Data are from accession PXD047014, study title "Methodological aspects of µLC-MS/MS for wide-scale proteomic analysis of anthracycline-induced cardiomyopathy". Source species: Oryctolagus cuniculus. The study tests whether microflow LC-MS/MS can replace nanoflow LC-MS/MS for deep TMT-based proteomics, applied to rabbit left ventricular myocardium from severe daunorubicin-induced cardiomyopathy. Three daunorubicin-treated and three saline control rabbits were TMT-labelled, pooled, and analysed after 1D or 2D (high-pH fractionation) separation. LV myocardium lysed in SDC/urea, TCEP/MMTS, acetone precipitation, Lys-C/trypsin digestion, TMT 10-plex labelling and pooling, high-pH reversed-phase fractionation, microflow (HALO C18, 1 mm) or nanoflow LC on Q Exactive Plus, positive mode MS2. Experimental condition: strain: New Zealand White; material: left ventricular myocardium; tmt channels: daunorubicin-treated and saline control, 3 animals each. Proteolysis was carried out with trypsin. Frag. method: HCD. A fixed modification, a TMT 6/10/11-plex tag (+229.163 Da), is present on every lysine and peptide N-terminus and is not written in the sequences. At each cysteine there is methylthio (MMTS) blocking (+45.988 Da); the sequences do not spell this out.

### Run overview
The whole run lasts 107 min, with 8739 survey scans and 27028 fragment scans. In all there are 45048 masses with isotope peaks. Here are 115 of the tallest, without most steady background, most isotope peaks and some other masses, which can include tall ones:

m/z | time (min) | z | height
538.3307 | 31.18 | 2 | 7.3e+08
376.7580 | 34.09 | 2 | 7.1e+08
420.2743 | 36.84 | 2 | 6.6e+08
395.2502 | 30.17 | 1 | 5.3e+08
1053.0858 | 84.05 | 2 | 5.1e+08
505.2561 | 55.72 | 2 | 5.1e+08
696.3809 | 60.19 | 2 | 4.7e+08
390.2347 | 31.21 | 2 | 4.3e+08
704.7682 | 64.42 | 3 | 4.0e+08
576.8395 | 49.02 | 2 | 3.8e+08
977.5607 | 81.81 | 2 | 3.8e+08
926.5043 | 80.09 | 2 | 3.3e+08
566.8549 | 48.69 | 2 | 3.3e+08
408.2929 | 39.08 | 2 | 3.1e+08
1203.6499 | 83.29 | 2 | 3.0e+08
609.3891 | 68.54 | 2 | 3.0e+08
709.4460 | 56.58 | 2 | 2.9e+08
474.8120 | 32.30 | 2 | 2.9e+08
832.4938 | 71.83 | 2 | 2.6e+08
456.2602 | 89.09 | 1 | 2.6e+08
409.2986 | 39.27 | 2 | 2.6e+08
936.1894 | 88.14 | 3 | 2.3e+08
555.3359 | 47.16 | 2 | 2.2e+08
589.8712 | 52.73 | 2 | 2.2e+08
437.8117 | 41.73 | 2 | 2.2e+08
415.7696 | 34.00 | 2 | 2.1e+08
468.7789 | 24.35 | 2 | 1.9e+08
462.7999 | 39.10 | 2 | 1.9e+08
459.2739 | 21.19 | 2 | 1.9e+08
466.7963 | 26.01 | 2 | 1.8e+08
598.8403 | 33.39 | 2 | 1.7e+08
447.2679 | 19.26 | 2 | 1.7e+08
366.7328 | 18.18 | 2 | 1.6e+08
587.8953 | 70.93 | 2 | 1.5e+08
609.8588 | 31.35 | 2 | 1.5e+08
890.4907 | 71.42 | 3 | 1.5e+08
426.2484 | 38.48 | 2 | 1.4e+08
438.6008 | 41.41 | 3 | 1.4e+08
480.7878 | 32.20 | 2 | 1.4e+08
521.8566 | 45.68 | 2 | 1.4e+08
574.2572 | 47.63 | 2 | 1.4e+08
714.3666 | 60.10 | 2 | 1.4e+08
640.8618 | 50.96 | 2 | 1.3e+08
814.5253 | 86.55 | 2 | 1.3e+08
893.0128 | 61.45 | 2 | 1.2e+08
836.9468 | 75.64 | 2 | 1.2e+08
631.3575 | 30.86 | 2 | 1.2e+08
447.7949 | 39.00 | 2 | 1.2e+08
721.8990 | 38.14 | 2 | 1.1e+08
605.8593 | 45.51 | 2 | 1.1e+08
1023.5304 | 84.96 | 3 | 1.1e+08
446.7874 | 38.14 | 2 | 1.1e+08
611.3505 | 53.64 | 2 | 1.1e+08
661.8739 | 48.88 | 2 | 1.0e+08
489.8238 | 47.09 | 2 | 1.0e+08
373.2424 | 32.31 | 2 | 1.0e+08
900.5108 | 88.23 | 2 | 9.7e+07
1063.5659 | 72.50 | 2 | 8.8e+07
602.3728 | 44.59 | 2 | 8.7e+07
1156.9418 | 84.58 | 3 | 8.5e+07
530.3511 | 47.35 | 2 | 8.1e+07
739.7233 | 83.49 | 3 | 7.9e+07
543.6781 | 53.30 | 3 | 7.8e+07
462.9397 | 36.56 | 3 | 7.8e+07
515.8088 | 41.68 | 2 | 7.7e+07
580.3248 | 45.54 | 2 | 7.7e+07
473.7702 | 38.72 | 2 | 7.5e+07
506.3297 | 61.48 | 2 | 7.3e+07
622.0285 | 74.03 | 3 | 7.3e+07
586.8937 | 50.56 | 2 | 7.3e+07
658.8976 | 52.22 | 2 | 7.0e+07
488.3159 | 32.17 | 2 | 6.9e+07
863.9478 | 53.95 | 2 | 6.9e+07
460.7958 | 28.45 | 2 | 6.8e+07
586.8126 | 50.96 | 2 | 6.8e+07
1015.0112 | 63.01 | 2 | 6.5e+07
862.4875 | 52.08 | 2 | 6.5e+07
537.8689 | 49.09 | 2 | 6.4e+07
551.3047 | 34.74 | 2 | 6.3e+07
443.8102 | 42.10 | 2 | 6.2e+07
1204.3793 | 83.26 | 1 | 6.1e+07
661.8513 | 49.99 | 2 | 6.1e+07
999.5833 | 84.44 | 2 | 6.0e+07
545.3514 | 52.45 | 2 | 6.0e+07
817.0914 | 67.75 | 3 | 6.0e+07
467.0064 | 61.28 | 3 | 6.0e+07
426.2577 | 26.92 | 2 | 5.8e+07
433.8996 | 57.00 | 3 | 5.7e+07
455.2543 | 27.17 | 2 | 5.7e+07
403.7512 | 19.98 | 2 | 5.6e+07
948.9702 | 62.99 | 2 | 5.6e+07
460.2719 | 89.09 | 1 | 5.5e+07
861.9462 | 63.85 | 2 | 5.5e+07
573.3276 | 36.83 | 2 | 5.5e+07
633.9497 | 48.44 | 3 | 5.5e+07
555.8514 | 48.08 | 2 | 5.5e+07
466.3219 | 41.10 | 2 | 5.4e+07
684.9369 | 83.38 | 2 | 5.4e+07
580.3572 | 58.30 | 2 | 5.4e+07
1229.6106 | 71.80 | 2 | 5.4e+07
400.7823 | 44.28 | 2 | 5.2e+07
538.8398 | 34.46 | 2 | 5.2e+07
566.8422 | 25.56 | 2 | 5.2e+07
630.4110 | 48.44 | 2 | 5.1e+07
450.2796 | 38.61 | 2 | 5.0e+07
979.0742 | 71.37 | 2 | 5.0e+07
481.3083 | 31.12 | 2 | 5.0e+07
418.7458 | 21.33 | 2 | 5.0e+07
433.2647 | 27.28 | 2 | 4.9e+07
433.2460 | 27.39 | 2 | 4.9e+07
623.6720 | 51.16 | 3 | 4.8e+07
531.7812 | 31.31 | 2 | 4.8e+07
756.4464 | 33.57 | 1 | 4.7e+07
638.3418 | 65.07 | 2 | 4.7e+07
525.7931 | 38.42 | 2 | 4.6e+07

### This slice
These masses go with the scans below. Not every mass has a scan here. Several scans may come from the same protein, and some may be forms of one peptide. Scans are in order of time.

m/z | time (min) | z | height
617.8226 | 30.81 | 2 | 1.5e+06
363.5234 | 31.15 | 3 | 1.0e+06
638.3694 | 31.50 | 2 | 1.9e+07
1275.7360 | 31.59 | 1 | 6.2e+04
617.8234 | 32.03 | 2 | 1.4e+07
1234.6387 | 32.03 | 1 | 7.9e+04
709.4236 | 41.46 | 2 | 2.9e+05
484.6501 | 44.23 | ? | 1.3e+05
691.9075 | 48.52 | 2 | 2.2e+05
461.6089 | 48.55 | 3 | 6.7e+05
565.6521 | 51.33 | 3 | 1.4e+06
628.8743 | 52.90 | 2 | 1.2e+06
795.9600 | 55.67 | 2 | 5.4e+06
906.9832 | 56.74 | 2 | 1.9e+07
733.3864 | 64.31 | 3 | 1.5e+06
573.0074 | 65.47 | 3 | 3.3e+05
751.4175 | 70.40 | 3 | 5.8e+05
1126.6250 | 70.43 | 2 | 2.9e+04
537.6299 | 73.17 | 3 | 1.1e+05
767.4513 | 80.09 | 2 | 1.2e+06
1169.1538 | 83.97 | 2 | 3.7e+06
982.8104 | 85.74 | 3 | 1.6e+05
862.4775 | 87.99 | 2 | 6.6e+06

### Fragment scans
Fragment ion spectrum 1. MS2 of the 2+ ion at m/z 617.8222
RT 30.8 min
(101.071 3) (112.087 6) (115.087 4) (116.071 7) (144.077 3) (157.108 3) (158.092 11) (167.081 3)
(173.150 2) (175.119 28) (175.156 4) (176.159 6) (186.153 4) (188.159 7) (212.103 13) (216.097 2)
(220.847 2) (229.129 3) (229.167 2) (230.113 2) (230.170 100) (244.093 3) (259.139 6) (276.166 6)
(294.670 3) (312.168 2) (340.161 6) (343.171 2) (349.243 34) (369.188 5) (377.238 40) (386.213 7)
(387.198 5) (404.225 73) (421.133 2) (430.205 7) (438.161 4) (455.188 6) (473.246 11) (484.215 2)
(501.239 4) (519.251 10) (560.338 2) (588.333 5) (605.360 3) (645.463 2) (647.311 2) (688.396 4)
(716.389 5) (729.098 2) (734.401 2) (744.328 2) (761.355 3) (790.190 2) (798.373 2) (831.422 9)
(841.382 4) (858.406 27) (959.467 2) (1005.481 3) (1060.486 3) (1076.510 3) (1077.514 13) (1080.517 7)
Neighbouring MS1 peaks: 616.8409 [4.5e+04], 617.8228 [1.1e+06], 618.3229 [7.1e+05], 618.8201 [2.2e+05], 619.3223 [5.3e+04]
What each peak is: 175.12 -> y1 +R; 276.17 -> y2 +T; 404.23 -> y3 +Q; 519.25 -> y4 +N(+0.98); 647.31 -> y5 +Q; 761.36 -> y6 +N; 858.41 -> y7 +P; 377.24 -> b1 +F; 588.33 -> b3 +PN; 716.39 -> b4 +Q; 831.42 -> b5 +N(+0.98); 157.11 -> y1-H2O; 158.09 -> y1-NH3; 259.14 -> y2-NH3; 386.21 -> y3-H2O; 387.20 -> y3-NH3; 501.24 -> y4-H2O; 744.33 -> y6-NH3; 841.38 -> y7-NH3; 349.24 -> a1; 560.34 -> a3; 688.40 -> a4; 212.10 -> int PN; 216.10 -> int QN(+0.98)-CO; 230.11 -> int QT; 244.09 -> int QN(+0.98); 340.16 -> int PNQ; 455.19 -> int PNQN(+0.98); 101.07 -> imm. Q; 112.09 -> imm. R-NH3; 230.17 -> whole tag
Rank 1: FPNQN(+0.98)QTR
Match confidence: high
Source protein: Cytochrome c oxidase subunit (UPK1A, G1SXI9)

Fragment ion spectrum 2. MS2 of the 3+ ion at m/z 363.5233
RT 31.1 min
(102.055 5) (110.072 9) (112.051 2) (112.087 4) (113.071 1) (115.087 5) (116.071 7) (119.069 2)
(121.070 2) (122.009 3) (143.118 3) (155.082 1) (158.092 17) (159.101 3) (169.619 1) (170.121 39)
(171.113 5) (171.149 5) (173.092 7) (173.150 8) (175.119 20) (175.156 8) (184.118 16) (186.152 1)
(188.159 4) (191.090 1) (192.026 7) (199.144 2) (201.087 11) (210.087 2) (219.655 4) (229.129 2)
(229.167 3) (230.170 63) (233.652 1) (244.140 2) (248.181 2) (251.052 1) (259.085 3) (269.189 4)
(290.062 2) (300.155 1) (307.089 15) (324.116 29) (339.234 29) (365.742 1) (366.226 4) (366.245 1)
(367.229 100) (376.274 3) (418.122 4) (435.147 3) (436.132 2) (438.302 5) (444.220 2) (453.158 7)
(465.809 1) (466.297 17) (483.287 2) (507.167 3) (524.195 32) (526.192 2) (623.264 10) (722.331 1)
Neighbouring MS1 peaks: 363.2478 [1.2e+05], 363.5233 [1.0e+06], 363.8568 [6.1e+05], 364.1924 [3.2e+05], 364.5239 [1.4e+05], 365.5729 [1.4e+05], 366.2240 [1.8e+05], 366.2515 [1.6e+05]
What each peak is: 175.12 -> y1 +R; 324.12 -> y2 +C; 453.16 -> y3 +E; 524.20 -> y4 +A; 623.26 -> y5 +V; 722.33 -> y6 +V; 367.23 -> b1 +H; 184.12 -> b1++; 466.30 -> b2 +V; 233.65 -> b2++; 158.09 -> y1-NH3; 307.09 -> y2-NH3; 435.15 -> y3-H2O; 436.13 -> y3-NH3; 507.17 -> y4-NH3; 339.23 -> a1; 438.30 -> a2; 143.12 -> int VA-CO; 171.11 -> int VA; 171.15 -> int VV-CO; 173.09 -> int AE-CO; 199.14 -> int VV; 201.09 -> int AE; 300.16 -> int VAE; 102.06 -> imm. E; 110.07 -> imm. H; 112.09 -> imm. R-NH3; 230.17 -> whole tag
Rank 1: HVVAECR
Match confidence: high
Source protein: Aspartyl aminopeptidase (DNPEP, G1T3E6)

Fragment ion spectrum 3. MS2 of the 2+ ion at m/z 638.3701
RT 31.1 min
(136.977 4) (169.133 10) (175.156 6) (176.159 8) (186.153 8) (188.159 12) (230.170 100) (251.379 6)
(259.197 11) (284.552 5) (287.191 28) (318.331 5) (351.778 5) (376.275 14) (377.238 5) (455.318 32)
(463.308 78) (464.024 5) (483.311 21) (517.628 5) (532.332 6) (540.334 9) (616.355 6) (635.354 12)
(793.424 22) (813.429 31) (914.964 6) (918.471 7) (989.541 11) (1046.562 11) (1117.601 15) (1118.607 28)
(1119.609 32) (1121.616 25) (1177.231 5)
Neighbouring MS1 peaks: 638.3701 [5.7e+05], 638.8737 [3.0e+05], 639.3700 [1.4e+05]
What each peak is: 376.28 -> y1 +K; 463.31 -> y2 +S; 635.35 -> y4 +GD; 793.42 -> y6 +GT; 989.54 -> y8 +PV; 287.19 -> b1 +G; 483.31 -> b3 +PV; 540.33 -> b4 +G; 813.43 -> b7 +TGD; 259.20 -> a1; 455.32 -> a3; 230.17 -> whole tag
Rank 1: GPVGTGDSK
Match confidence: high
Source protein: Transthyretin (TTR, P07489)

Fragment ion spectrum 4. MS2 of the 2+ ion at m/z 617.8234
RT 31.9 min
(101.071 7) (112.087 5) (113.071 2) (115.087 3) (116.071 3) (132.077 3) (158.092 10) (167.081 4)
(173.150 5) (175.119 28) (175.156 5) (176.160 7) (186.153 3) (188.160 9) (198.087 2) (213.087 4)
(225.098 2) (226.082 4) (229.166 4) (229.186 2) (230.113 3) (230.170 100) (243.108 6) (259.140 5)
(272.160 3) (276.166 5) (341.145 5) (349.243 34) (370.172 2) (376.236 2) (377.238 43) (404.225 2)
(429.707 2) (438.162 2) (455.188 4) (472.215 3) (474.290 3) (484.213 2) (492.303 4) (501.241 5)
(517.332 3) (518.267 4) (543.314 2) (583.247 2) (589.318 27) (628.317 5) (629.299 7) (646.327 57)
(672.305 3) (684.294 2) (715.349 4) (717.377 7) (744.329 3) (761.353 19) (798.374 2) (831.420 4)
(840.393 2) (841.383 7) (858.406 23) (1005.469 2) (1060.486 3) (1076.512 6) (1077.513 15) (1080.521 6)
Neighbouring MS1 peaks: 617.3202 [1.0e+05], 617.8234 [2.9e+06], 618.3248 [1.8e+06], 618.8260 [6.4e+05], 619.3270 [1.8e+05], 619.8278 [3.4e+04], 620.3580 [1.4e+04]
Same precursor as scan 1. A modification may sit on another residue here, which would move the fragments between the two sites. The peaks in common include scan 1's b1, b5, y1, y2, y3, y6 and y7.
What each peak is: 175.12 -> y1 +R; 276.17 -> y2 +T; 404.23 -> y3 +Q; 518.27 -> y4 +N; 646.33 -> y5 +Q; 761.35 -> y6 +N(+0.98); 858.41 -> y7 +P; 429.71 -> y7++; 377.24 -> b1 +F; 474.29 -> b2 +P; 589.32 -> b3 +N(+0.98); 717.38 -> b4 +Q; 831.42 -> b5 +N; 158.09 -> y1-NH3; 259.14 -> y2-NH3; 501.24 -> y4-NH3; 628.32 -> y5-H2O; 629.30 -> y5-NH3; 744.33 -> y6-NH3; 840.39 -> y7-H2O; 841.38 -> y7-NH3; 349.24 -> a1; 213.09 -> int PN(+0.98); 230.11 -> int QT; 243.11 -> int QN; 341.15 -> int PN(+0.98)Q; 455.19 -> int PN(+0.98)QN; 472.22 -> int QNQT; 583.25 -> int PN(+0.98)QNQ; 684.29 -> int PN(+0.98)QNQT; 101.07 -> imm. Q; 112.09 -> imm. R-NH3; 230.17 -> whole tag
Rank 1: FPN(+0.98)QNQTR
Match confidence: high
Source protein: Cytochrome c oxidase subunit (UPK1A, G1SXI9)

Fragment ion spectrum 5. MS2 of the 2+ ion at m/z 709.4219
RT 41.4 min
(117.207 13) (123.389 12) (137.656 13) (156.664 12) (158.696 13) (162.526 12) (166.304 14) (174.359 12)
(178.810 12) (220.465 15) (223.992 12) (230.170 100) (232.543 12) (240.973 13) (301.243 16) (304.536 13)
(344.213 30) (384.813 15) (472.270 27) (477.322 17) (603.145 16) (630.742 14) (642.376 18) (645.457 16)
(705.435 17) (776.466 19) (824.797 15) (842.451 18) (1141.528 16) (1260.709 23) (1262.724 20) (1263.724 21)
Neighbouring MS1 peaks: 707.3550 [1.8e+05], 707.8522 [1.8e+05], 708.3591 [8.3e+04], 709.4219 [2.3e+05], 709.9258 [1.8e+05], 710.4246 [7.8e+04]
What each peak is: 477.32 -> y2 +TK; 705.44 -> y4 +EV; 776.47 -> y5 +A; 344.21 -> b1 +N; 472.27 -> b2 +Q; 642.38 -> b4 +VA; 842.45 -> b6 +AE; 230.17 -> whole tag
Rank 1: NQVAAEVTK
Match confidence: fairly high
Source protein: Methionine--tRNA ligase, cytoplasmic (MARS1, A0A5F9DTN5)

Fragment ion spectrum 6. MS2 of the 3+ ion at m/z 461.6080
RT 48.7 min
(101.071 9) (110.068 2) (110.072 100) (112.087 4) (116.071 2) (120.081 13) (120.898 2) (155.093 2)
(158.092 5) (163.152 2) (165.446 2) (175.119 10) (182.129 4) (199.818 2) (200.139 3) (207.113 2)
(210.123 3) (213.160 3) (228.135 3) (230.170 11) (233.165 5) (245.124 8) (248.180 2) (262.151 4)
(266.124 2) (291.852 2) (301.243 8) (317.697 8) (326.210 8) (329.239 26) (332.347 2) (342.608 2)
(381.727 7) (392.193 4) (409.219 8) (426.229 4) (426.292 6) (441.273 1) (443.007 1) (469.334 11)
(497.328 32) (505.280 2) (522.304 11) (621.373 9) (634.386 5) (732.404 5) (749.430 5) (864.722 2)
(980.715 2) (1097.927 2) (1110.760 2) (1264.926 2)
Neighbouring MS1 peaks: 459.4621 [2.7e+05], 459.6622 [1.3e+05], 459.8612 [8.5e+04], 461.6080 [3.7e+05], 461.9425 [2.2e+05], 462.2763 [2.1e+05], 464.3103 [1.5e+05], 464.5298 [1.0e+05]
What each peak is: 175.12 -> y1 +R; 262.15 -> y2 +S; 409.22 -> y3 +F; 522.30 -> y4 +L; 621.37 -> y5 +V; 749.43 -> y6 +Q; 329.24 -> b1 +V; 426.29 -> b2 +P; 497.33 -> b3 +A; 634.39 -> b4 +H; 317.70 -> b4++; 381.73 -> b5++ +Q; 158.09 -> y1-NH3; 245.12 -> y2-NH3; 392.19 -> y3-NH3; 505.28 -> y4-NH3; 732.40 -> y6-NH3; 301.24 -> a1; 469.33 -> a3; 200.14 -> int QV-CO; 213.16 -> int VL; 228.14 -> int QV; 266.12 -> int HQ; 101.07 -> imm. Q; 110.07 -> imm. H; 112.09 -> imm. R-NH3; 120.08 -> imm. F; 230.17 -> whole tag
Rank 1: VPAHQVLFSR
Match confidence: high
Source protein: Dysferlin (DYSF, G1U436)

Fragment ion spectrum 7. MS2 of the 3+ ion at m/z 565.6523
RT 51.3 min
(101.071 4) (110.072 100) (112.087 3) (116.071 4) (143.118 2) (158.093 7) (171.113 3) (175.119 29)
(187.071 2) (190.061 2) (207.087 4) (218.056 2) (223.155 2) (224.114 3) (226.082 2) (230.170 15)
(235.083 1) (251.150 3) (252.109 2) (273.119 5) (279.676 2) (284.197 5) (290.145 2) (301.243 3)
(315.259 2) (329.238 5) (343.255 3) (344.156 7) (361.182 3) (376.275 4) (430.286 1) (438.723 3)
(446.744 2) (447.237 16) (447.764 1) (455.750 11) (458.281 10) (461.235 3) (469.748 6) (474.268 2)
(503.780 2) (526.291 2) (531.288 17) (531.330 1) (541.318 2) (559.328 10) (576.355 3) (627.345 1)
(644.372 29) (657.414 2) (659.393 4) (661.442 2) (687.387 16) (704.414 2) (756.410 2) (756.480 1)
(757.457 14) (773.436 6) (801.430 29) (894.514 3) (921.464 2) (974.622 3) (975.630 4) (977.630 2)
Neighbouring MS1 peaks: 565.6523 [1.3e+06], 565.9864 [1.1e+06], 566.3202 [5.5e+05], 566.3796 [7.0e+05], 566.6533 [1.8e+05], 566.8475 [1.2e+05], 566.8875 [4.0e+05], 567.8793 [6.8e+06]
What each peak is: 175.12 -> y1 +R; 290.15 -> y2 +D; 361.18 -> y3 +A; 474.27 -> y4 +I; 531.29 -> y5 +G; 644.37 -> y6 +L; 757.46 -> y7 +L; 894.51 -> y8 +H; 447.76 -> y8++; 329.24 -> b1 +V; 458.28 -> b2 +E; 559.33 -> b3 +T; 687.39 -> b4 +Q; 801.43 -> b5 +N; 469.75 -> b6++ +H; 526.29 -> b7++ +L; 158.09 -> y1-NH3; 273.12 -> y2-NH3; 344.16 -> y3-NH3; 627.35 -> y6-NH3; 541.32 -> b3-H2O; 921.46 -> b6-NH3; 461.24 -> b6-NH3++; 301.24 -> a1; 430.29 -> a2; 531.33 -> a3; 659.39 -> a4; 773.44 -> a5; 143.12 -> int LG-CO; 171.11 -> int LG; 187.07 -> int AD; 223.16 -> int HL-CO; 224.11 -> int NH-CO; 251.15 -> int HL; 252.11 -> int NH; 284.20 -> int LLG; 101.07 -> imm. Q; 110.07 -> imm. H; 112.09 -> imm. R-NH3; 230.17 -> whole tag
Rank 1: VETQNHLLGIADR
Match confidence: high
Source protein: Dysferlin (DYSF, G1U436)

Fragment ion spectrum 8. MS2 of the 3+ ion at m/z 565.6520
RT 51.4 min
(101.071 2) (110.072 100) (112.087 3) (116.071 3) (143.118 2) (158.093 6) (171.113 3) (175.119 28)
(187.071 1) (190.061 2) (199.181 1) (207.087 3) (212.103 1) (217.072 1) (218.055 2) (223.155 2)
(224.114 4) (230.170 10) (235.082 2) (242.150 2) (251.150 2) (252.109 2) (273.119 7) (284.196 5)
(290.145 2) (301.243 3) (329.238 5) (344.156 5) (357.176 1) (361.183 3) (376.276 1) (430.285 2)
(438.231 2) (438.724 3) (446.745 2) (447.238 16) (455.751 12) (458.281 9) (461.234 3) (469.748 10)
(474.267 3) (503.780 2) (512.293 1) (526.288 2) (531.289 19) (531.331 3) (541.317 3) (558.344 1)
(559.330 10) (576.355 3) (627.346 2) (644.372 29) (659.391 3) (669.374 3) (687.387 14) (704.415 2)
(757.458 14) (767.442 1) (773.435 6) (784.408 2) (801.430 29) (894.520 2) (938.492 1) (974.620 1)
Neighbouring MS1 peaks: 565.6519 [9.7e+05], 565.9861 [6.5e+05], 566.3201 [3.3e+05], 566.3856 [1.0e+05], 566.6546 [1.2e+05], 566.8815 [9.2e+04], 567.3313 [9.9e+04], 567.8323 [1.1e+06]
The same precursor as scan 7 and at about the same time. Shared peaks include that scan's y1, y2, y3, y4, y5, y6, y7 and y8.
What each peak is: 175.12 -> y1 +R; 290.15 -> y2 +D; 361.18 -> y3 +A; 474.27 -> y4 +I; 531.29 -> y5 +G; 644.37 -> y6 +L; 757.46 -> y7 +L; 894.52 -> y8 +H; 329.24 -> b1 +V; 458.28 -> b2 +E; 559.33 -> b3 +T; 687.39 -> b4 +Q; 801.43 -> b5 +N; 938.49 -> b6 +H; 469.75 -> b6++; 526.29 -> b7++ +L; 158.09 -> y1-NH3; 273.12 -> y2-NH3; 344.16 -> y3-NH3; 627.35 -> y6-NH3; 541.32 -> b3-H2O; 669.37 -> b4-H2O; 784.41 -> b5-NH3; 461.23 -> b6-NH3++; 301.24 -> a1; 430.29 -> a2; 531.33 -> a3; 659.39 -> a4; 773.44 -> a5; 143.12 -> int LG-CO; 171.11 -> int LG; 187.07 -> int AD; 223.16 -> int HL-CO; 224.11 -> int NH-CO; 242.15 -> int GIA; 251.15 -> int HL; 252.11 -> int NH; 284.20 -> int LLG; 357.18 -> int GIAD; 101.07 -> imm. Q; 110.07 -> imm. H; 112.09 -> imm. R-NH3; 230.17 -> whole tag
Rank 1: VETQNHLLGIADR
Match confidence: high
Source protein: Dysferlin (DYSF, G1U436)

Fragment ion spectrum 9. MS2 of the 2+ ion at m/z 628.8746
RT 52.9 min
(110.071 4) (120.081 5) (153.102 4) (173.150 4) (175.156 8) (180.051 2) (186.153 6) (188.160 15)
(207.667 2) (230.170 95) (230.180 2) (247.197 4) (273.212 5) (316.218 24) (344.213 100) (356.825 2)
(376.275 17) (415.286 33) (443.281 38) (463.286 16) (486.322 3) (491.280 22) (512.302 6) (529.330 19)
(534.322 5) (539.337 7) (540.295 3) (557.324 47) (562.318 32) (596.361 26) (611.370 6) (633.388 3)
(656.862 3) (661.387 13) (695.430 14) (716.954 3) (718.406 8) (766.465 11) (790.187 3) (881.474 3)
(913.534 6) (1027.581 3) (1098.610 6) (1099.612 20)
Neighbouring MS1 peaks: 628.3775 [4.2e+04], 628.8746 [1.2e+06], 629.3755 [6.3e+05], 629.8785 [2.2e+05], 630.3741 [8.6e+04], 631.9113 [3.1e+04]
What each peak is: 376.28 -> y1 +K; 539.34 -> y2 +Y; 596.36 -> y3 +G; 695.43 -> y4 +V; 766.47 -> y5 +A; 913.53 -> y6 +F; 344.21 -> b1 +N; 491.28 -> b2 +F; 562.32 -> b3 +A; 661.39 -> b4 +V; 718.41 -> b5 +G; 881.47 -> b6 +Y; 316.22 -> a1; 463.29 -> a2; 534.32 -> a3; 633.39 -> a4; 120.08 -> imm. F; 230.17 -> whole tag
Rank 1: NFAVGYK
Match confidence: high
Source protein: Non-selective voltage-gated ion channel VDAC1 (VDAC1, Q9TT15)

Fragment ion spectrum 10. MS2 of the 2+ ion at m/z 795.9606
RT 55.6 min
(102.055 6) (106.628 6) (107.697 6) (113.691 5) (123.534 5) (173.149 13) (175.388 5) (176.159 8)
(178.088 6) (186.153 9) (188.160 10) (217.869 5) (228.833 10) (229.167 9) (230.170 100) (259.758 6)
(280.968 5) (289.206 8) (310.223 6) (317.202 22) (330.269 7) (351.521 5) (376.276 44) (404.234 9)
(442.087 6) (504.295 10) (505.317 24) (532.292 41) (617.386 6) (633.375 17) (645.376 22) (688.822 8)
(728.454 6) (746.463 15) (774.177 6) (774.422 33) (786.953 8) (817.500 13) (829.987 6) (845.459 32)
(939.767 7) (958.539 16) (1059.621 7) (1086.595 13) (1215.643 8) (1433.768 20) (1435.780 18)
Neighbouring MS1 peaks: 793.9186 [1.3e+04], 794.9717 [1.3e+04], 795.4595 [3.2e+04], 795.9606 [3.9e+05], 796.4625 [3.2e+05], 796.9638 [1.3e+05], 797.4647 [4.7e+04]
What each peak is: 376.28 -> y1 +K; 505.32 -> y2 +E; 633.38 -> y3 +Q; 746.46 -> y4 +L; 817.50 -> y5 +A; 1059.62 -> y7 +LE; 317.20 -> b1 +S; 404.23 -> b2 +S; 532.29 -> b4 +GA; 645.38 -> b5 +L; 774.42 -> b6 +E; 845.46 -> b7 +A; 958.54 -> b8 +L; 1086.60 -> b9 +Q; 1215.64 -> b10 +E; 728.45 -> y4-H2O; 289.21 -> a1; 504.30 -> a4; 617.39 -> a5; 786.95 -> p-H2O++; 102.06 -> imm. E; 230.17 -> whole tag
Rank 1: SSGALEALQEK
Match confidence: high
Source protein: Cytoskeleton associated protein 4 (CKAP4, G1SCT0)

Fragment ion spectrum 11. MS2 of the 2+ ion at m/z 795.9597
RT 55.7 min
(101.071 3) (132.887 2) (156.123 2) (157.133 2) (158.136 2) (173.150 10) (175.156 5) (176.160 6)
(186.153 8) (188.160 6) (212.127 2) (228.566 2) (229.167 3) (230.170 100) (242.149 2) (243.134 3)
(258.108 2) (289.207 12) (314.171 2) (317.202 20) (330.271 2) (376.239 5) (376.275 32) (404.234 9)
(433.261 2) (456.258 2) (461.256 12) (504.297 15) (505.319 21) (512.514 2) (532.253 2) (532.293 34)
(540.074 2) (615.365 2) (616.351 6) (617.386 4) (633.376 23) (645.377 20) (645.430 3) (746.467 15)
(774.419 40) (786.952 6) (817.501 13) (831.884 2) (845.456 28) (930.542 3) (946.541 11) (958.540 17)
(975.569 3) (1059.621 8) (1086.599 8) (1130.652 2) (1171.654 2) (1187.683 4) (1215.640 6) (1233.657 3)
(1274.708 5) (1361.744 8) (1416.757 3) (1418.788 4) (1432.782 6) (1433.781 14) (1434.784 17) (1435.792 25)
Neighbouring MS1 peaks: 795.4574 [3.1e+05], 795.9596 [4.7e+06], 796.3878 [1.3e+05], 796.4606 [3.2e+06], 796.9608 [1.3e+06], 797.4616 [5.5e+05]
The same precursor as scan 10 and at about the same time. The peaks in common include scan 10's b9, b10, y1, y2, y3, y4, y5 and y7.
What each peak is: 376.28 -> y1 +K; 505.32 -> y2 +E; 633.38 -> y3 +Q; 746.47 -> y4 +L; 817.50 -> y5 +A; 946.54 -> y6 +E; 1059.62 -> y7 +L; 1130.65 -> y8 +A; 1187.68 -> y9 +G; 1274.71 -> y10 +S; 317.20 -> b1 +S; 404.23 -> b2 +S; 461.26 -> b3 +G; 532.29 -> b4 +A; 645.38 -> b5 +L; 774.42 -> b6 +E; 845.46 -> b7 +A; 958.54 -> b8 +L; 1086.60 -> b9 +Q; 1215.64 -> b10 +E; 615.37 -> y3-H2O; 616.35 -> y3-NH3; 289.21 -> a1; 376.24 -> a2; 433.26 -> a3; 504.30 -> a4; 617.39 -> a5; 930.54 -> a8; 786.95 -> p-H2O++; 242.15 -> int LQ; 243.13 -> int LE; 258.11 -> int QE; 314.17 -> int ALE; 101.07 -> imm. Q; 230.17 -> whole tag
Rank 1: SSGALEALQEK
Match confidence: high
Source protein: Cytoskeleton associated protein 4 (CKAP4, G1SCT0)

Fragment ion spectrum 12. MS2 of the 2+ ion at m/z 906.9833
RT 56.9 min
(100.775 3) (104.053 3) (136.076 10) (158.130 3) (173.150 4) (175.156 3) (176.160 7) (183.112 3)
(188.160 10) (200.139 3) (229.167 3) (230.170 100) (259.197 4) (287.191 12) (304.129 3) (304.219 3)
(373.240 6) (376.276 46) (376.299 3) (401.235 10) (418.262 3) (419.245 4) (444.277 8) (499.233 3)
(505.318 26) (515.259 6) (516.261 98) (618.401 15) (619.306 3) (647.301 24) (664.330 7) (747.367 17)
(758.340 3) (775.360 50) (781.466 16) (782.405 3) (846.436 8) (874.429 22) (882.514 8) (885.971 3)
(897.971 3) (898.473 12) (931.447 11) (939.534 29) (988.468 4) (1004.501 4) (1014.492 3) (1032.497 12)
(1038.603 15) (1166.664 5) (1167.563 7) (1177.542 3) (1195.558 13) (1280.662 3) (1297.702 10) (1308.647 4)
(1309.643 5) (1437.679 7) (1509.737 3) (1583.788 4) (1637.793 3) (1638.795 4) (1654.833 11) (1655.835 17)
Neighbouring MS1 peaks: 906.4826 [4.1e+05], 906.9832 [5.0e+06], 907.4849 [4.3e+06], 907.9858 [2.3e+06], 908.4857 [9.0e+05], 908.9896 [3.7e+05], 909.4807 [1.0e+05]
What each peak is: 376.28 -> y1 +K; 505.32 -> y2 +E; 618.40 -> y3 +I; 781.47 -> y4 +Y; 882.51 -> y5 +T; 939.53 -> y6 +G; 1038.60 -> y7 +V; 1166.66 -> y8 +Q; 1297.70 -> y9 +M; 287.19 -> b1 +G; 401.24 -> b2 +N; 516.26 -> b3 +D; 647.30 -> b4 +M; 775.36 -> b5 +Q; 874.43 -> b6 +V; 931.45 -> b7 +G; 1032.50 -> b8 +T; 1195.56 -> b9 +Y; 1308.65 -> b10 +I; 1437.68 -> b11 +E; 1509.74 -> y11-NH3; 499.23 -> b3-NH3; 758.34 -> b5-NH3; 1014.49 -> b8-H2O; 1177.54 -> b9-H2O; 259.20 -> a1; 373.24 -> a2; 619.31 -> a4; 747.37 -> a5; 846.44 -> a6; 1004.50 -> a8; 1167.56 -> a9; 897.97 -> p-H2O++; 898.47 -> p-NH3++; 104.05 -> imm. M; 136.08 -> imm. Y; 230.17 -> whole tag; 1309.64 -> b10 13C
Rank 1: GNDMQVGTYIEK
Match confidence: high
Source protein: NADH-ubiquinone oxidoreductase 75 kDa subunit, mitochondrial (NDUFS1, G1T359)

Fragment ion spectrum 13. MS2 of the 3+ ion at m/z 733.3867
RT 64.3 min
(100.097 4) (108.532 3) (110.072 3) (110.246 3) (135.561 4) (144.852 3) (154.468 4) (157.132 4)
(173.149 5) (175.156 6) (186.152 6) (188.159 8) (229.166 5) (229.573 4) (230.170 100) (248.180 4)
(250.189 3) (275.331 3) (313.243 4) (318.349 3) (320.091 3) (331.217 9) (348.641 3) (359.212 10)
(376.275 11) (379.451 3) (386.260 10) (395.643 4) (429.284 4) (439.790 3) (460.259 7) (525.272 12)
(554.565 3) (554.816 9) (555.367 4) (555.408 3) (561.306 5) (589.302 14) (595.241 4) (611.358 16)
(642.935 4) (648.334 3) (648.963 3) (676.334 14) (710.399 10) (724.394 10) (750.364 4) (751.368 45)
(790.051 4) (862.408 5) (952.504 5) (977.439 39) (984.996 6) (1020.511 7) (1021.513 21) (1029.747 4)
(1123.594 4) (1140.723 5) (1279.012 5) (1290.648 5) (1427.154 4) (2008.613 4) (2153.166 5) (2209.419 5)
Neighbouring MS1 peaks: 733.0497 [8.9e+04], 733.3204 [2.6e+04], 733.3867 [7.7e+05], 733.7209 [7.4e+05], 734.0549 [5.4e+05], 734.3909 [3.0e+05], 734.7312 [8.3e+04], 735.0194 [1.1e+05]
What each peak is: 376.28 -> y1 +K; 525.27 -> y2 +C; 751.37 -> y4 +PE; 554.82 -> y5++ +K; 611.36 -> y6++ +I; 359.21 -> b1 +E; 460.26 -> b2 +T; 589.30 -> b3 +E; 676.33 -> b4 +S; 862.41 -> b5 +W; 977.44 -> b6 +D; 724.39 -> b8++ +IK; 331.22 -> a1; 561.31 -> a3; 648.33 -> a4; 230.17 -> whole tag
Rank 1: ETESWDIKPECK
Match confidence: high
Source protein: Aspartyl aminopeptidase (DNPEP, G1T3E6)

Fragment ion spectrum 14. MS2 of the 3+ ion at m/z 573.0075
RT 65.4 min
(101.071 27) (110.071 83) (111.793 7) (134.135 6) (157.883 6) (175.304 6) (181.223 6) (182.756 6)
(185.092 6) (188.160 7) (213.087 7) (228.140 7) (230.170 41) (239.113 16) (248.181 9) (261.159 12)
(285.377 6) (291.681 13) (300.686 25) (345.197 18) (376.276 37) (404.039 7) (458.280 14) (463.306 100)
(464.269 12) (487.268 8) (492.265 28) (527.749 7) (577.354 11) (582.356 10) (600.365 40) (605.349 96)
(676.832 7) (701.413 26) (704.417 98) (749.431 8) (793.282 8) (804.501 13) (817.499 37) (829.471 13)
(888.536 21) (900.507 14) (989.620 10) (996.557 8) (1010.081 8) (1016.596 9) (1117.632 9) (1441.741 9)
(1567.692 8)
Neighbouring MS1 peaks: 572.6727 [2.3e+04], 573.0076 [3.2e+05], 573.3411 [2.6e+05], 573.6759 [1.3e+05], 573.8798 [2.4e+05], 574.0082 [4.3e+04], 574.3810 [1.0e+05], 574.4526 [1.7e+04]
What each peak is: 376.28 -> y1 +K; 463.31 -> y2 +S; 600.37 -> y3 +H; 300.69 -> y3++; 701.41 -> y4 +T; 829.47 -> y5 +Q; 900.51 -> y6 +A; 345.20 -> b1 +D; 492.27 -> b2 +F; 605.35 -> b3 +L; 704.42 -> b4 +V; 817.50 -> b5 +L; 888.54 -> b6 +A; 1016.60 -> b7 +Q; 582.36 -> y3-H2O; 291.68 -> y3-H2O++; 996.56 -> y7-NH3; 464.27 -> a2; 577.35 -> a3; 239.11 -> int TH; 261.16 -> int FL; 101.07 -> imm. Q; 110.07 -> imm. H; 230.17 -> whole tag
Rank 1: DFLVLAQTHSK
Match confidence: high
Source protein: Oxysterol-binding protein 1 (OSBP, P16258)

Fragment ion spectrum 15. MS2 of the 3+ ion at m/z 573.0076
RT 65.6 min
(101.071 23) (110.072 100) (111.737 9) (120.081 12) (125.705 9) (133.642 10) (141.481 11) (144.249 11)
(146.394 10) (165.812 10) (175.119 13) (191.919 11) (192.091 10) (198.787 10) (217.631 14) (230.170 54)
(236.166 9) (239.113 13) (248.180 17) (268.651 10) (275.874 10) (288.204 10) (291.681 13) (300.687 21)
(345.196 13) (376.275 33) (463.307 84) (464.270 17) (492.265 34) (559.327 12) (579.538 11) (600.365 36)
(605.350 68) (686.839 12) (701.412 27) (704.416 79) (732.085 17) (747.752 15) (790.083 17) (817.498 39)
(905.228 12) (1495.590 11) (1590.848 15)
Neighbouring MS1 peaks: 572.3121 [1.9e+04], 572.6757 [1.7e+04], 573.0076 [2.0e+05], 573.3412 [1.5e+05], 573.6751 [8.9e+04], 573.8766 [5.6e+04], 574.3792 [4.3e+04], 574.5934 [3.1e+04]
Same precursor as scan 14 and at about the same time. Shared peaks include that scan's b3, b4, b5, y1, y2, y3, y3++ and y4.
What each peak is: 376.28 -> y1 +K; 463.31 -> y2 +S; 600.37 -> y3 +H; 300.69 -> y3++; 701.41 -> y4 +T; 345.20 -> b1 +D; 492.27 -> b2 +F; 605.35 -> b3 +L; 704.42 -> b4 +V; 817.50 -> b5 +L; 291.68 -> y3-H2O++; 464.27 -> a2; 239.11 -> int TH; 101.07 -> imm. Q; 110.07 -> imm. H; 120.08 -> imm. F; 230.17 -> whole tag
Rank 1: DFLVLAQTHSK
Match confidence: high
Source protein: Oxysterol-binding protein 1 (OSBP, P16258)

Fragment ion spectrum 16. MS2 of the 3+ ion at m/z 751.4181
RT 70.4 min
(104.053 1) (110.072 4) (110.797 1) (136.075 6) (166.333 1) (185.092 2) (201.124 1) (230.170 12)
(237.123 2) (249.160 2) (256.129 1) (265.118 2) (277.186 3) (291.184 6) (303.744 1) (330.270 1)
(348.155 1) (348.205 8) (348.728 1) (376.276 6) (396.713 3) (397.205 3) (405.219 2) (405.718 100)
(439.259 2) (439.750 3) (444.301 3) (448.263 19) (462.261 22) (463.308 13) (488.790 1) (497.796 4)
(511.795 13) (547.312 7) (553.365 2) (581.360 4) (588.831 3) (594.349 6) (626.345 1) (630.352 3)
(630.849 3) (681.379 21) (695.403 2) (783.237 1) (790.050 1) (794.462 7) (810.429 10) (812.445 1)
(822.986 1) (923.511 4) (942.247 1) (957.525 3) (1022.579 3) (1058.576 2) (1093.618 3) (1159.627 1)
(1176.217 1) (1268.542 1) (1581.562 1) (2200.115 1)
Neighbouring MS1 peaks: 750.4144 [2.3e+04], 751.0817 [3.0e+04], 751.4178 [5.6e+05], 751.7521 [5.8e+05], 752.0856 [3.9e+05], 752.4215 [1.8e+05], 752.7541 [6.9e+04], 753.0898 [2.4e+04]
What each peak is: 376.28 -> y1 +K; 463.31 -> y2 +S; 594.35 -> y3 +M; 681.38 -> y4 +S; 794.46 -> y5 +L; 957.53 -> y6 +Y; 1058.58 -> y7 +T; 1159.63 -> y8 +T; 444.30 -> b2 +LT; 581.36 -> b3 +H; 291.18 -> b3++; 695.40 -> b4 +N; 348.21 -> b4++; 810.43 -> b5 +D; 405.72 -> b5++; 923.51 -> b6 +I; 462.26 -> b6++; 1022.58 -> b7 +V; 511.80 -> b7++; 1093.62 -> b8 +A; 547.31 -> b8++; 396.71 -> b5-H2O++; 397.21 -> b5-NH3++; 588.83 -> b9-H2O++; 553.37 -> a3; 201.12 -> int LS; 237.12 -> int TY-CO; 265.12 -> int TY; 104.05 -> imm. M; 110.07 -> imm. H; 136.08 -> imm. Y; 230.17 -> whole tag
Rank 1: LTHNDIVATTYLSMSK
Match confidence: high
Source protein: Dysferlin (DYSF, G1U436)

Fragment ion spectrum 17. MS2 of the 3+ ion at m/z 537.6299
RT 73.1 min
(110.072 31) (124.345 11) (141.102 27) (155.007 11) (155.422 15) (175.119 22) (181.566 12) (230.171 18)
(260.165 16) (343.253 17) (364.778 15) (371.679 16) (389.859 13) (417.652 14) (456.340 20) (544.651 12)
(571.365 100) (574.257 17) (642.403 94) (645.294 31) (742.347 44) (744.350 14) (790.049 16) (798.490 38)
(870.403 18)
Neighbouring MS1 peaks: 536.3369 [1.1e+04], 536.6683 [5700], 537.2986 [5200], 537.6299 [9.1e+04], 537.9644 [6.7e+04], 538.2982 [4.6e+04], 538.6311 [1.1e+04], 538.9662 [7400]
What each peak is: 175.12 -> y1 +R; 574.26 -> y4 +CHL; 645.29 -> y5 +A; 742.35 -> y6 +P; 371.68 -> y6++; 870.40 -> y8 +GA; 343.25 -> b1 +L; 456.34 -> b2 +L; 571.37 -> b3 +D; 642.40 -> b4 +A; 798.49 -> b6 +VG; 110.07 -> imm. H; 230.17 -> whole tag
Rank 1: LLDAVGAPACHLR
Match confidence: high
Source protein: Sec1 family domain containing 2 (SCFD2, G1SDX5)

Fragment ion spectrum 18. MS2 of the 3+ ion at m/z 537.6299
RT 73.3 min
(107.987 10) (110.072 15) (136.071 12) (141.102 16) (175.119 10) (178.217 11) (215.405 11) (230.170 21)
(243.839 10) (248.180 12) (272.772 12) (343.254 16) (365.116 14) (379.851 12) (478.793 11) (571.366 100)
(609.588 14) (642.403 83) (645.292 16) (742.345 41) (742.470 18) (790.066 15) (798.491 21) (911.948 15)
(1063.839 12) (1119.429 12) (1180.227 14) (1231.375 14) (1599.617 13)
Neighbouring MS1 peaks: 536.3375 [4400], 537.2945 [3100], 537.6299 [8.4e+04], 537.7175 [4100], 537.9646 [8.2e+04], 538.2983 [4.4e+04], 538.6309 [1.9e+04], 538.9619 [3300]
The same precursor as scan 17 and at about the same time. Shared peaks include that scan's b1, b3, b4, b6, y1, y5 and y6.
What each peak is: 175.12 -> y1 +R; 645.29 -> y5; 742.35 -> y6 +P; 343.25 -> b1 +L; 571.37 -> b3 +LD; 642.40 -> b4 +A; 798.49 -> b6 +VG; 110.07 -> imm. H; 230.17 -> whole tag
Rank 1: LLDAVGAPACHLR
Match confidence: high
Source protein: Sec1 family domain containing 2 (SCFD2, G1SDX5)

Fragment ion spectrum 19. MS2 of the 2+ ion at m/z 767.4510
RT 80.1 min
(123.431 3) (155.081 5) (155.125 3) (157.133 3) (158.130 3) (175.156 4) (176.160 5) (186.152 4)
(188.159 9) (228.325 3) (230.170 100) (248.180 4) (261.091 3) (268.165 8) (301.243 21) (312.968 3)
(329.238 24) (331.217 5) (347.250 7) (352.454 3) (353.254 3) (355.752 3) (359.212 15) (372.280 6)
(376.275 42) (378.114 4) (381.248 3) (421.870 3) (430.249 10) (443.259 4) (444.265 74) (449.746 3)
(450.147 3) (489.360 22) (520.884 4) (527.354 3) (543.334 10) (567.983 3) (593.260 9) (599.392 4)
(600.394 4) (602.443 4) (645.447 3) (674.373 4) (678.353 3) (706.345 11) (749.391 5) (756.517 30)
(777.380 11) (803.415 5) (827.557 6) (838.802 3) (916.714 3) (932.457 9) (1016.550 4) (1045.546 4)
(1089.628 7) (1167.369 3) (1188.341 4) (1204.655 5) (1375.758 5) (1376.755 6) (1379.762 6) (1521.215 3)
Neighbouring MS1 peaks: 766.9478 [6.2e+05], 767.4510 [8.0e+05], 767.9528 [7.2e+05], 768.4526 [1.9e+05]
What each peak is: 376.28 -> y1 +K; 489.36 -> y2 +L; 602.44 -> y3 +I; 359.21 -> b1 +E; 430.25 -> b2 +A; 543.33 -> b3 +L; 674.37 -> b4 +M; 803.42 -> b5 +E; 932.46 -> b6 +E; 1045.55 -> b7 +I; 331.22 -> a1; 230.17 -> whole tag
Rank 1: EALMEEILK
Match confidence: high
Source protein: BICD cargo adaptor 1 (BICD1, A0A5F9CNP3)

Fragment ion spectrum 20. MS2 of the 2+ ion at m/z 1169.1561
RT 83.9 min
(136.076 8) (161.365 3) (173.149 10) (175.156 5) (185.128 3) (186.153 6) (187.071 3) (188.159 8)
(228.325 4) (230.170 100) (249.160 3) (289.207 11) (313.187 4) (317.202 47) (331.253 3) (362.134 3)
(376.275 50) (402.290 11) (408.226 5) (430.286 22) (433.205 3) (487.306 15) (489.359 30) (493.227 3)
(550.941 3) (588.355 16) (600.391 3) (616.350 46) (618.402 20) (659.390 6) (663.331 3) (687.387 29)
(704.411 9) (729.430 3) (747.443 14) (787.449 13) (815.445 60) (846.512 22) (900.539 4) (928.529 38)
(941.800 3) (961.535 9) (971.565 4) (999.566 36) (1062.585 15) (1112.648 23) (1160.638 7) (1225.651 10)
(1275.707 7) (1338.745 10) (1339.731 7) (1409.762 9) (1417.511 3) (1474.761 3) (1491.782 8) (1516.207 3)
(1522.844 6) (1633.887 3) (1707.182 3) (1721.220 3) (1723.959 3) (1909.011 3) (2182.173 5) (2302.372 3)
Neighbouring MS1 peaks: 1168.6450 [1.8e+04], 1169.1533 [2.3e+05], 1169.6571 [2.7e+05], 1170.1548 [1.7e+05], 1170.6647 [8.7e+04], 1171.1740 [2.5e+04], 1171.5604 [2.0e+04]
What each peak is: 376.28 -> y1 +K; 489.36 -> y2 +L; 618.40 -> y3 +E; 747.44 -> y4 +E; 846.51 -> y5 +V; 961.54 -> y6 +D; 1062.59 -> y7 +T; 1225.65 -> y8 +Y; 1409.76 -> y10 +AL; 1522.84 -> y11 +L; 317.20 -> b1 +S; 430.29 -> b2 +L; 487.31 -> b3 +G; 616.35 -> b4 +E; 687.39 -> b5 +A; 815.45 -> b6 +Q; 928.53 -> b7 +L; 999.57 -> b8 +A; 1112.65 -> b9 +L; 1275.71 -> b10 +Y; 1491.78 -> b12 +TD; 600.39 -> y3-H2O; 729.43 -> y4-H2O; 1633.89 -> y12-NH3; 1474.76 -> b12-NH3; 289.21 -> a1; 402.29 -> a2; 588.36 -> a4; 659.39 -> a5; 787.45 -> a6; 900.54 -> a7; 971.57 -> a8; 1160.64 -> p-NH3++; 185.13 -> int LA; 187.07 -> int GE; 313.19 -> int AQL; 493.23 -> int LYTD; 136.08 -> imm. Y; 230.17 -> whole tag
Rank 1: SLGEAQLALYTDVEELK
Match confidence: high
Source protein: Cytoskeleton associated protein 4 (CKAP4, G1SCT0)

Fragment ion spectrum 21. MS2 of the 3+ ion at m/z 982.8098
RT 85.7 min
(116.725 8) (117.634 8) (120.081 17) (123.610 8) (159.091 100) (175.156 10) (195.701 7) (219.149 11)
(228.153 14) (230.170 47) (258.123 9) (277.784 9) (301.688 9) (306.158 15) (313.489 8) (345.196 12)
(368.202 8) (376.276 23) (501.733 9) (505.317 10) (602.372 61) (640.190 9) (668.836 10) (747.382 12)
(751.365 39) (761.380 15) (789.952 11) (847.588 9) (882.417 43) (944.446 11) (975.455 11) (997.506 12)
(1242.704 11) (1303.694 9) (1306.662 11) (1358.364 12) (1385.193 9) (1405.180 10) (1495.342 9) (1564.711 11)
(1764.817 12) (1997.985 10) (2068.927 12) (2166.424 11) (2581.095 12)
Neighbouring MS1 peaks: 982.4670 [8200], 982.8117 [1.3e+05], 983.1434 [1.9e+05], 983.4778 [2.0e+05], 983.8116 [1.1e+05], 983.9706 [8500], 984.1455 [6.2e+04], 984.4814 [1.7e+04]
What each peak is: 376.28 -> y1 +K; 505.32 -> y2 +E; 602.37 -> y3 +P; 301.69 -> y3++; 751.37 -> y4 +C; 997.51 -> y6 +FV; 345.20 -> b1 +D; 368.20 -> b4++ +SFR; 882.42 -> b14++; 975.46 -> b15++ +W; 258.12 -> int WA; 120.08 -> imm. F; 159.09 -> imm. W; 230.17 -> whole tag
Rank 1: DSFRPSTGWAWAGDWFVCPEK
Match confidence: fairly high
Source protein: Dysferlin (DYSF, G1U436)

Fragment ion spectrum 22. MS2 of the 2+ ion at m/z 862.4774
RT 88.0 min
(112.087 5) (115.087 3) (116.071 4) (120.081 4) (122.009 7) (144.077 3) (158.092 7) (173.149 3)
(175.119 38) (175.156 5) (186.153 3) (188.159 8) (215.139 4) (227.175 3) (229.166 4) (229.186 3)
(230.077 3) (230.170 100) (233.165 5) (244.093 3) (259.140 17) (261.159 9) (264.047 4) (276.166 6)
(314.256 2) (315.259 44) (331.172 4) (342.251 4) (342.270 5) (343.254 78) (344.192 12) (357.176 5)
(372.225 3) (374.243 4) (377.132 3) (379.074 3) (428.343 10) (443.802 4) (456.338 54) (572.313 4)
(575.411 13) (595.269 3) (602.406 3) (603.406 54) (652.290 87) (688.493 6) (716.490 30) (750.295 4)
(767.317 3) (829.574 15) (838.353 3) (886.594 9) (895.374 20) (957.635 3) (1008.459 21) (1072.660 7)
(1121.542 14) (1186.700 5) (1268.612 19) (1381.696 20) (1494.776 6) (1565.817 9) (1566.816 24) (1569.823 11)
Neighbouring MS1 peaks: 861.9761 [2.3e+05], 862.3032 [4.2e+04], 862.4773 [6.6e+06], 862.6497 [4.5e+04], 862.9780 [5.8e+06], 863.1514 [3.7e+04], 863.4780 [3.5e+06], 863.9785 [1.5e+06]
What each peak is: 175.12 -> y1 +R; 276.17 -> y2 +T; 595.27 -> y5 +GCI; 652.29 -> y6 +G; 767.32 -> y7 +D; 838.35 -> y8 +A; 895.37 -> y9 +G; 1008.46 -> y10 +L; 1121.54 -> y11 +L; 1268.61 -> y12 +F; 1381.70 -> y13 +L; 343.25 -> b1 +L; 456.34 -> b2 +L; 603.41 -> b3 +F; 716.49 -> b4 +L; 829.57 -> b5 +L; 886.59 -> b6 +G; 957.64 -> b7 +A; 1072.66 -> b8 +D; 1186.70 -> b10 +GG; 158.09 -> y1-NH3; 259.14 -> y2-NH3; 372.23 -> y3-NH3; 750.30 -> y7-NH3; 315.26 -> a1; 428.34 -> a2; 575.41 -> a3; 688.49 -> a4; 215.14 -> int IT; 227.18 -> int LL; 230.08 -> int DGG; 233.17 -> int LF-CO; 244.09 -> int GAD; 261.16 -> int LF; 264.05 -> int GGC; 357.18 -> int LGAD; 374.24 -> int LFL; 377.13 -> int GGCI; 379.07 -> int DGGC; 112.09 -> imm. R-NH3; 120.08 -> imm. F; 230.17 -> whole tag
Rank 1: LLFLLGADGGCITR
Match confidence: high
Source protein: NADH-ubiquinone oxidoreductase 75 kDa subunit, mitochondrial (NDUFS1, G1T359)

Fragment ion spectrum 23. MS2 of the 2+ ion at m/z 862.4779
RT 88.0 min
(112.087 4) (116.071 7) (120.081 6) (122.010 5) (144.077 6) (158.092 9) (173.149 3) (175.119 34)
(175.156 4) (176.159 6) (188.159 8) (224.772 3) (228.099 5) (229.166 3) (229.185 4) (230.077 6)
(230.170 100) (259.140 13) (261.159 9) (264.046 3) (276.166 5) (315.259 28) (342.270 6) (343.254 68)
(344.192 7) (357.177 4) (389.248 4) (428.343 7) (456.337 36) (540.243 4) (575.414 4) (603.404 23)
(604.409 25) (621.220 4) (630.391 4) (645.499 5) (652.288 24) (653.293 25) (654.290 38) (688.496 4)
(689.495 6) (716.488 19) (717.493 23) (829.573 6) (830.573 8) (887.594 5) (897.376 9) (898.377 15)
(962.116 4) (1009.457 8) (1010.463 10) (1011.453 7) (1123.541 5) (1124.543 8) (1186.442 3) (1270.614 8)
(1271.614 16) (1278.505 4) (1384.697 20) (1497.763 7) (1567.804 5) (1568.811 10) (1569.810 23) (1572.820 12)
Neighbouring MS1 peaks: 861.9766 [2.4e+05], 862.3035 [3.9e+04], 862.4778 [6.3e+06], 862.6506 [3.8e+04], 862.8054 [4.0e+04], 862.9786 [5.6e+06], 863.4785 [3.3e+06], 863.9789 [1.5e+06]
The same precursor as scan 22 and at about the same time. The peaks in common include that scan's b1, b2, b3, b4, b5, y1, y2 and y6.
What each peak is: 175.12 -> y1 +R; 276.17 -> y2 +T; 389.25 -> y3 +I; 652.29 -> y6 +GGC; 343.25 -> b1 +L; 456.34 -> b2 +L; 603.40 -> b3 +F; 716.49 -> b4 +L; 829.57 -> b5 +L; 158.09 -> y1-NH3; 259.14 -> y2-NH3; 315.26 -> a1; 428.34 -> a2; 575.41 -> a3; 688.50 -> a4; 230.08 -> int DGG; 264.05 -> int GGC; 357.18 -> int LGAD; 112.09 -> imm. R-NH3; 120.08 -> imm. F; 230.17 -> whole tag
Rank 1: LLFLLGADGGCITR
Match confidence: high
Source protein: NADH-ubiquinone oxidoreductase 75 kDa subunit, mitochondrial (NDUFS1, G1T359)

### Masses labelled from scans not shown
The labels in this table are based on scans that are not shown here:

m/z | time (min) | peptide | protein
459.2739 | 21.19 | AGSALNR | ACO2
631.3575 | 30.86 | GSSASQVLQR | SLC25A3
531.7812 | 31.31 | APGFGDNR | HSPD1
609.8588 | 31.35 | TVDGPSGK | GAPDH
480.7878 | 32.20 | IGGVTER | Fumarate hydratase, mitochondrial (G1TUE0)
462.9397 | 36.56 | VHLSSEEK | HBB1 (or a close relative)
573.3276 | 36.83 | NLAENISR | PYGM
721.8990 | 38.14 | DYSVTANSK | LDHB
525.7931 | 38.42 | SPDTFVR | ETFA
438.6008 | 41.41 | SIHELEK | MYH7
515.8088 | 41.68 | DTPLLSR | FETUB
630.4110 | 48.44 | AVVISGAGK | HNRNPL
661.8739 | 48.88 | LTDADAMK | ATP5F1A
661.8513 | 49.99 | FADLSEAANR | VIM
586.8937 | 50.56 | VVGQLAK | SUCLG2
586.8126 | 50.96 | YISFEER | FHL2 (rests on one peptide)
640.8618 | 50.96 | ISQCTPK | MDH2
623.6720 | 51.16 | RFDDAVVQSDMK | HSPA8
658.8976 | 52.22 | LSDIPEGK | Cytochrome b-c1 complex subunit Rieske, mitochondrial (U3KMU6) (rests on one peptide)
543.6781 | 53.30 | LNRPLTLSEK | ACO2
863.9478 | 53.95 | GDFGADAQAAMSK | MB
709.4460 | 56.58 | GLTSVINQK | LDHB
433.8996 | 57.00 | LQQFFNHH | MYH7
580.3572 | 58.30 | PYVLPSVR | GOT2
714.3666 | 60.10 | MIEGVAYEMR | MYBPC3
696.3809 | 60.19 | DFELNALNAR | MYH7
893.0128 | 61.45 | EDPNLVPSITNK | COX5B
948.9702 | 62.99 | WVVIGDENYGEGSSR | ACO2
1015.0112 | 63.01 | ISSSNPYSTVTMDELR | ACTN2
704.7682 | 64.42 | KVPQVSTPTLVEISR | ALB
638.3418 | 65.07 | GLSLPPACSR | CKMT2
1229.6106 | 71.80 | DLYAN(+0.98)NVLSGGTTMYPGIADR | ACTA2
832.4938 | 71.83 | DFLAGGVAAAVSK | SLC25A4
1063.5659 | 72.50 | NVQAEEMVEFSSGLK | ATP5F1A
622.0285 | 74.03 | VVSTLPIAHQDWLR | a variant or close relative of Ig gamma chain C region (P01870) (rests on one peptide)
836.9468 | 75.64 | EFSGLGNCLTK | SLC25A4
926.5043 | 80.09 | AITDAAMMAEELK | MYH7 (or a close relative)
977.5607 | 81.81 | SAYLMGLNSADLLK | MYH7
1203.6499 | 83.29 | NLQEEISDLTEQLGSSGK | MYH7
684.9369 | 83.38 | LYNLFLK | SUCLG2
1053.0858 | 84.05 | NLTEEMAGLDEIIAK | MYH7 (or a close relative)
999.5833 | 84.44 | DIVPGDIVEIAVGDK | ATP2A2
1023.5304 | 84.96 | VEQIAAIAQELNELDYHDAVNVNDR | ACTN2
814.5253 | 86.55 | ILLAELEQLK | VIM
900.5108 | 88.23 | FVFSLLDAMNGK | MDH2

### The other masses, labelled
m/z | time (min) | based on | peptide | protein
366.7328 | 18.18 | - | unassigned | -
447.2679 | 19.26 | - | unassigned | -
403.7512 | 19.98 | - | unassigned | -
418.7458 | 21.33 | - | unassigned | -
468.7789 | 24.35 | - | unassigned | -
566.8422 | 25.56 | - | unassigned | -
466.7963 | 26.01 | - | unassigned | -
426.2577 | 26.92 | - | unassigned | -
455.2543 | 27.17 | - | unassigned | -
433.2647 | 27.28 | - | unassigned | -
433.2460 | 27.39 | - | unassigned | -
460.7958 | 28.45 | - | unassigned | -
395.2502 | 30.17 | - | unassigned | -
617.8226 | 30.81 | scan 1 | FPNQN(+0.98)QTR | UPK1A
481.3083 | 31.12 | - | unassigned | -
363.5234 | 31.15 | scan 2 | HVVAECR | DNPEP
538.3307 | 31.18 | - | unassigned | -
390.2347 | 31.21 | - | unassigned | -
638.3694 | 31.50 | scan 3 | GPVGTGDSK | TTR
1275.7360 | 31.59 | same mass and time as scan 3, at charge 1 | GPVGTGDSK | TTR
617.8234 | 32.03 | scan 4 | FPN(+0.98)QNQTR | UPK1A
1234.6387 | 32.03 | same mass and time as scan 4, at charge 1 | FPN(+0.98)QNQTR | UPK1A
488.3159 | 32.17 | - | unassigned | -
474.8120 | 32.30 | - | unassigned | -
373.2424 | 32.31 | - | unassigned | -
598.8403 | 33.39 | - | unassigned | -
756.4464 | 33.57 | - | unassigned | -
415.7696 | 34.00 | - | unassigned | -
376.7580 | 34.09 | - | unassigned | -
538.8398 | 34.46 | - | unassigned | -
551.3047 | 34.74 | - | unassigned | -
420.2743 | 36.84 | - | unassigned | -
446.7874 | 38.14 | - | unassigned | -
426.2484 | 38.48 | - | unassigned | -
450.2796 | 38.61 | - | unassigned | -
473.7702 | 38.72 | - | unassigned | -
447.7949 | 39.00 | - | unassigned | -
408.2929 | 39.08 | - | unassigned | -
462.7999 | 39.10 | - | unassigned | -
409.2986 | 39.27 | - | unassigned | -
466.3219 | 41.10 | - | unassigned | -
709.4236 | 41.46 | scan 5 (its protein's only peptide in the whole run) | NQVAAEVTK | MARS1 (rests on one peptide)
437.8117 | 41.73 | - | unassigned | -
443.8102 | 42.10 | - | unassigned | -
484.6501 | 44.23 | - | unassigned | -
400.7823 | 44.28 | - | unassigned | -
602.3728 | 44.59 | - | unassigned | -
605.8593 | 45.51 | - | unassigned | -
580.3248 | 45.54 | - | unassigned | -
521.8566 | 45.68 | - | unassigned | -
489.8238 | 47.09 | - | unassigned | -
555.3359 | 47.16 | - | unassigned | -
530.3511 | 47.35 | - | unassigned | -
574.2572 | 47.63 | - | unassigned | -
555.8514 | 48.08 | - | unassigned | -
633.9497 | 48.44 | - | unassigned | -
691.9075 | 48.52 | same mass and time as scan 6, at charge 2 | VPAHQVLFSR | DYSF
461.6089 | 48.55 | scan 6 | VPAHQVLFSR | DYSF
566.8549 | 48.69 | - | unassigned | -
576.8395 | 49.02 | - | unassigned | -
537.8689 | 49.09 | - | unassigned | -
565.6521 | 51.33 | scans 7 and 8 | VETQNHLLGIADR | DYSF
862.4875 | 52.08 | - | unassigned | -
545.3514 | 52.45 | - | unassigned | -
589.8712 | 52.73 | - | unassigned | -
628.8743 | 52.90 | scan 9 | NFAVGYK | VDAC1
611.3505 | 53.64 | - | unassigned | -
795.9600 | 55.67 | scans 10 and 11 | SSGALEALQEK | CKAP4
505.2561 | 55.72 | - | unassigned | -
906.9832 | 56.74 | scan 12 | GNDMQVGTYIEK | NDUFS1
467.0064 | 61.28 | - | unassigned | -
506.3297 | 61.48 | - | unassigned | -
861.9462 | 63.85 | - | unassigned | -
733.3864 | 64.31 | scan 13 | ETESWDIKPECK | DNPEP
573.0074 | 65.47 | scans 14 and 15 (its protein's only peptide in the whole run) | DFLVLAQTHSK | OSBP (rests on one peptide)
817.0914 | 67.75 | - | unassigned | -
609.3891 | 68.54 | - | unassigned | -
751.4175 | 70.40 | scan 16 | LTHNDIVATTYLSMSK | DYSF
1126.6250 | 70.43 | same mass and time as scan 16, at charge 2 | LTHNDIVATTYLSMSK | DYSF
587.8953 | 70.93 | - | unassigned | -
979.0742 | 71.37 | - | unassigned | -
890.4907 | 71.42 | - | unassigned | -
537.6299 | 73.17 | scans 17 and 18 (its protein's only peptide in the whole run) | LLDAVGAPACHLR | SCFD2 (rests on one peptide)
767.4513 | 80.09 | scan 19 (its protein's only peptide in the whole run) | EALMEEILK | BICD1 (rests on one peptide)
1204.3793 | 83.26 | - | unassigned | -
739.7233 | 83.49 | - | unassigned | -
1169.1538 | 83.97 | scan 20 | SLGEAQLALYTDVEELK | CKAP4
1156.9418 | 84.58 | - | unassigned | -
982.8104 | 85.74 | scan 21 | DSFRPSTGWAWAGDWFVCPEK | DYSF
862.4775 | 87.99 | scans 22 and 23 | LLFLLGADGGCITR | NDUFS1
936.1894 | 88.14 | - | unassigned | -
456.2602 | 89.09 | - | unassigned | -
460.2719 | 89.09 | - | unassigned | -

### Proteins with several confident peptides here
- Scans 2 and 13: 2 peptides of Aspartyl aminopeptidase (DNPEP, G1T3E6). These scans cover residues 36-42 and 55-66 of its 478 residues.
- Scans 6, 7, 8, 16 and 21: 4 peptides of Dysferlin (DYSF, G1U436). These scans cover residues 503-518, 692-704, 829-838 and 936-956 of its 2121 residues.
- Scans 10, 11 and 20: 2 peptides of Cytoskeleton associated protein 4 (CKAP4, G1SCT0). These scans cover residues 358-368 and 438-454 of its 566 residues.
- Scans 12, 22 and 23: 2 peptides of NADH-ubiquinone oxidoreductase 75 kDa subunit, mitochondrial (NDUFS1, G1T359). These scans cover residues 201-212 and 544-557 of its 727 residues.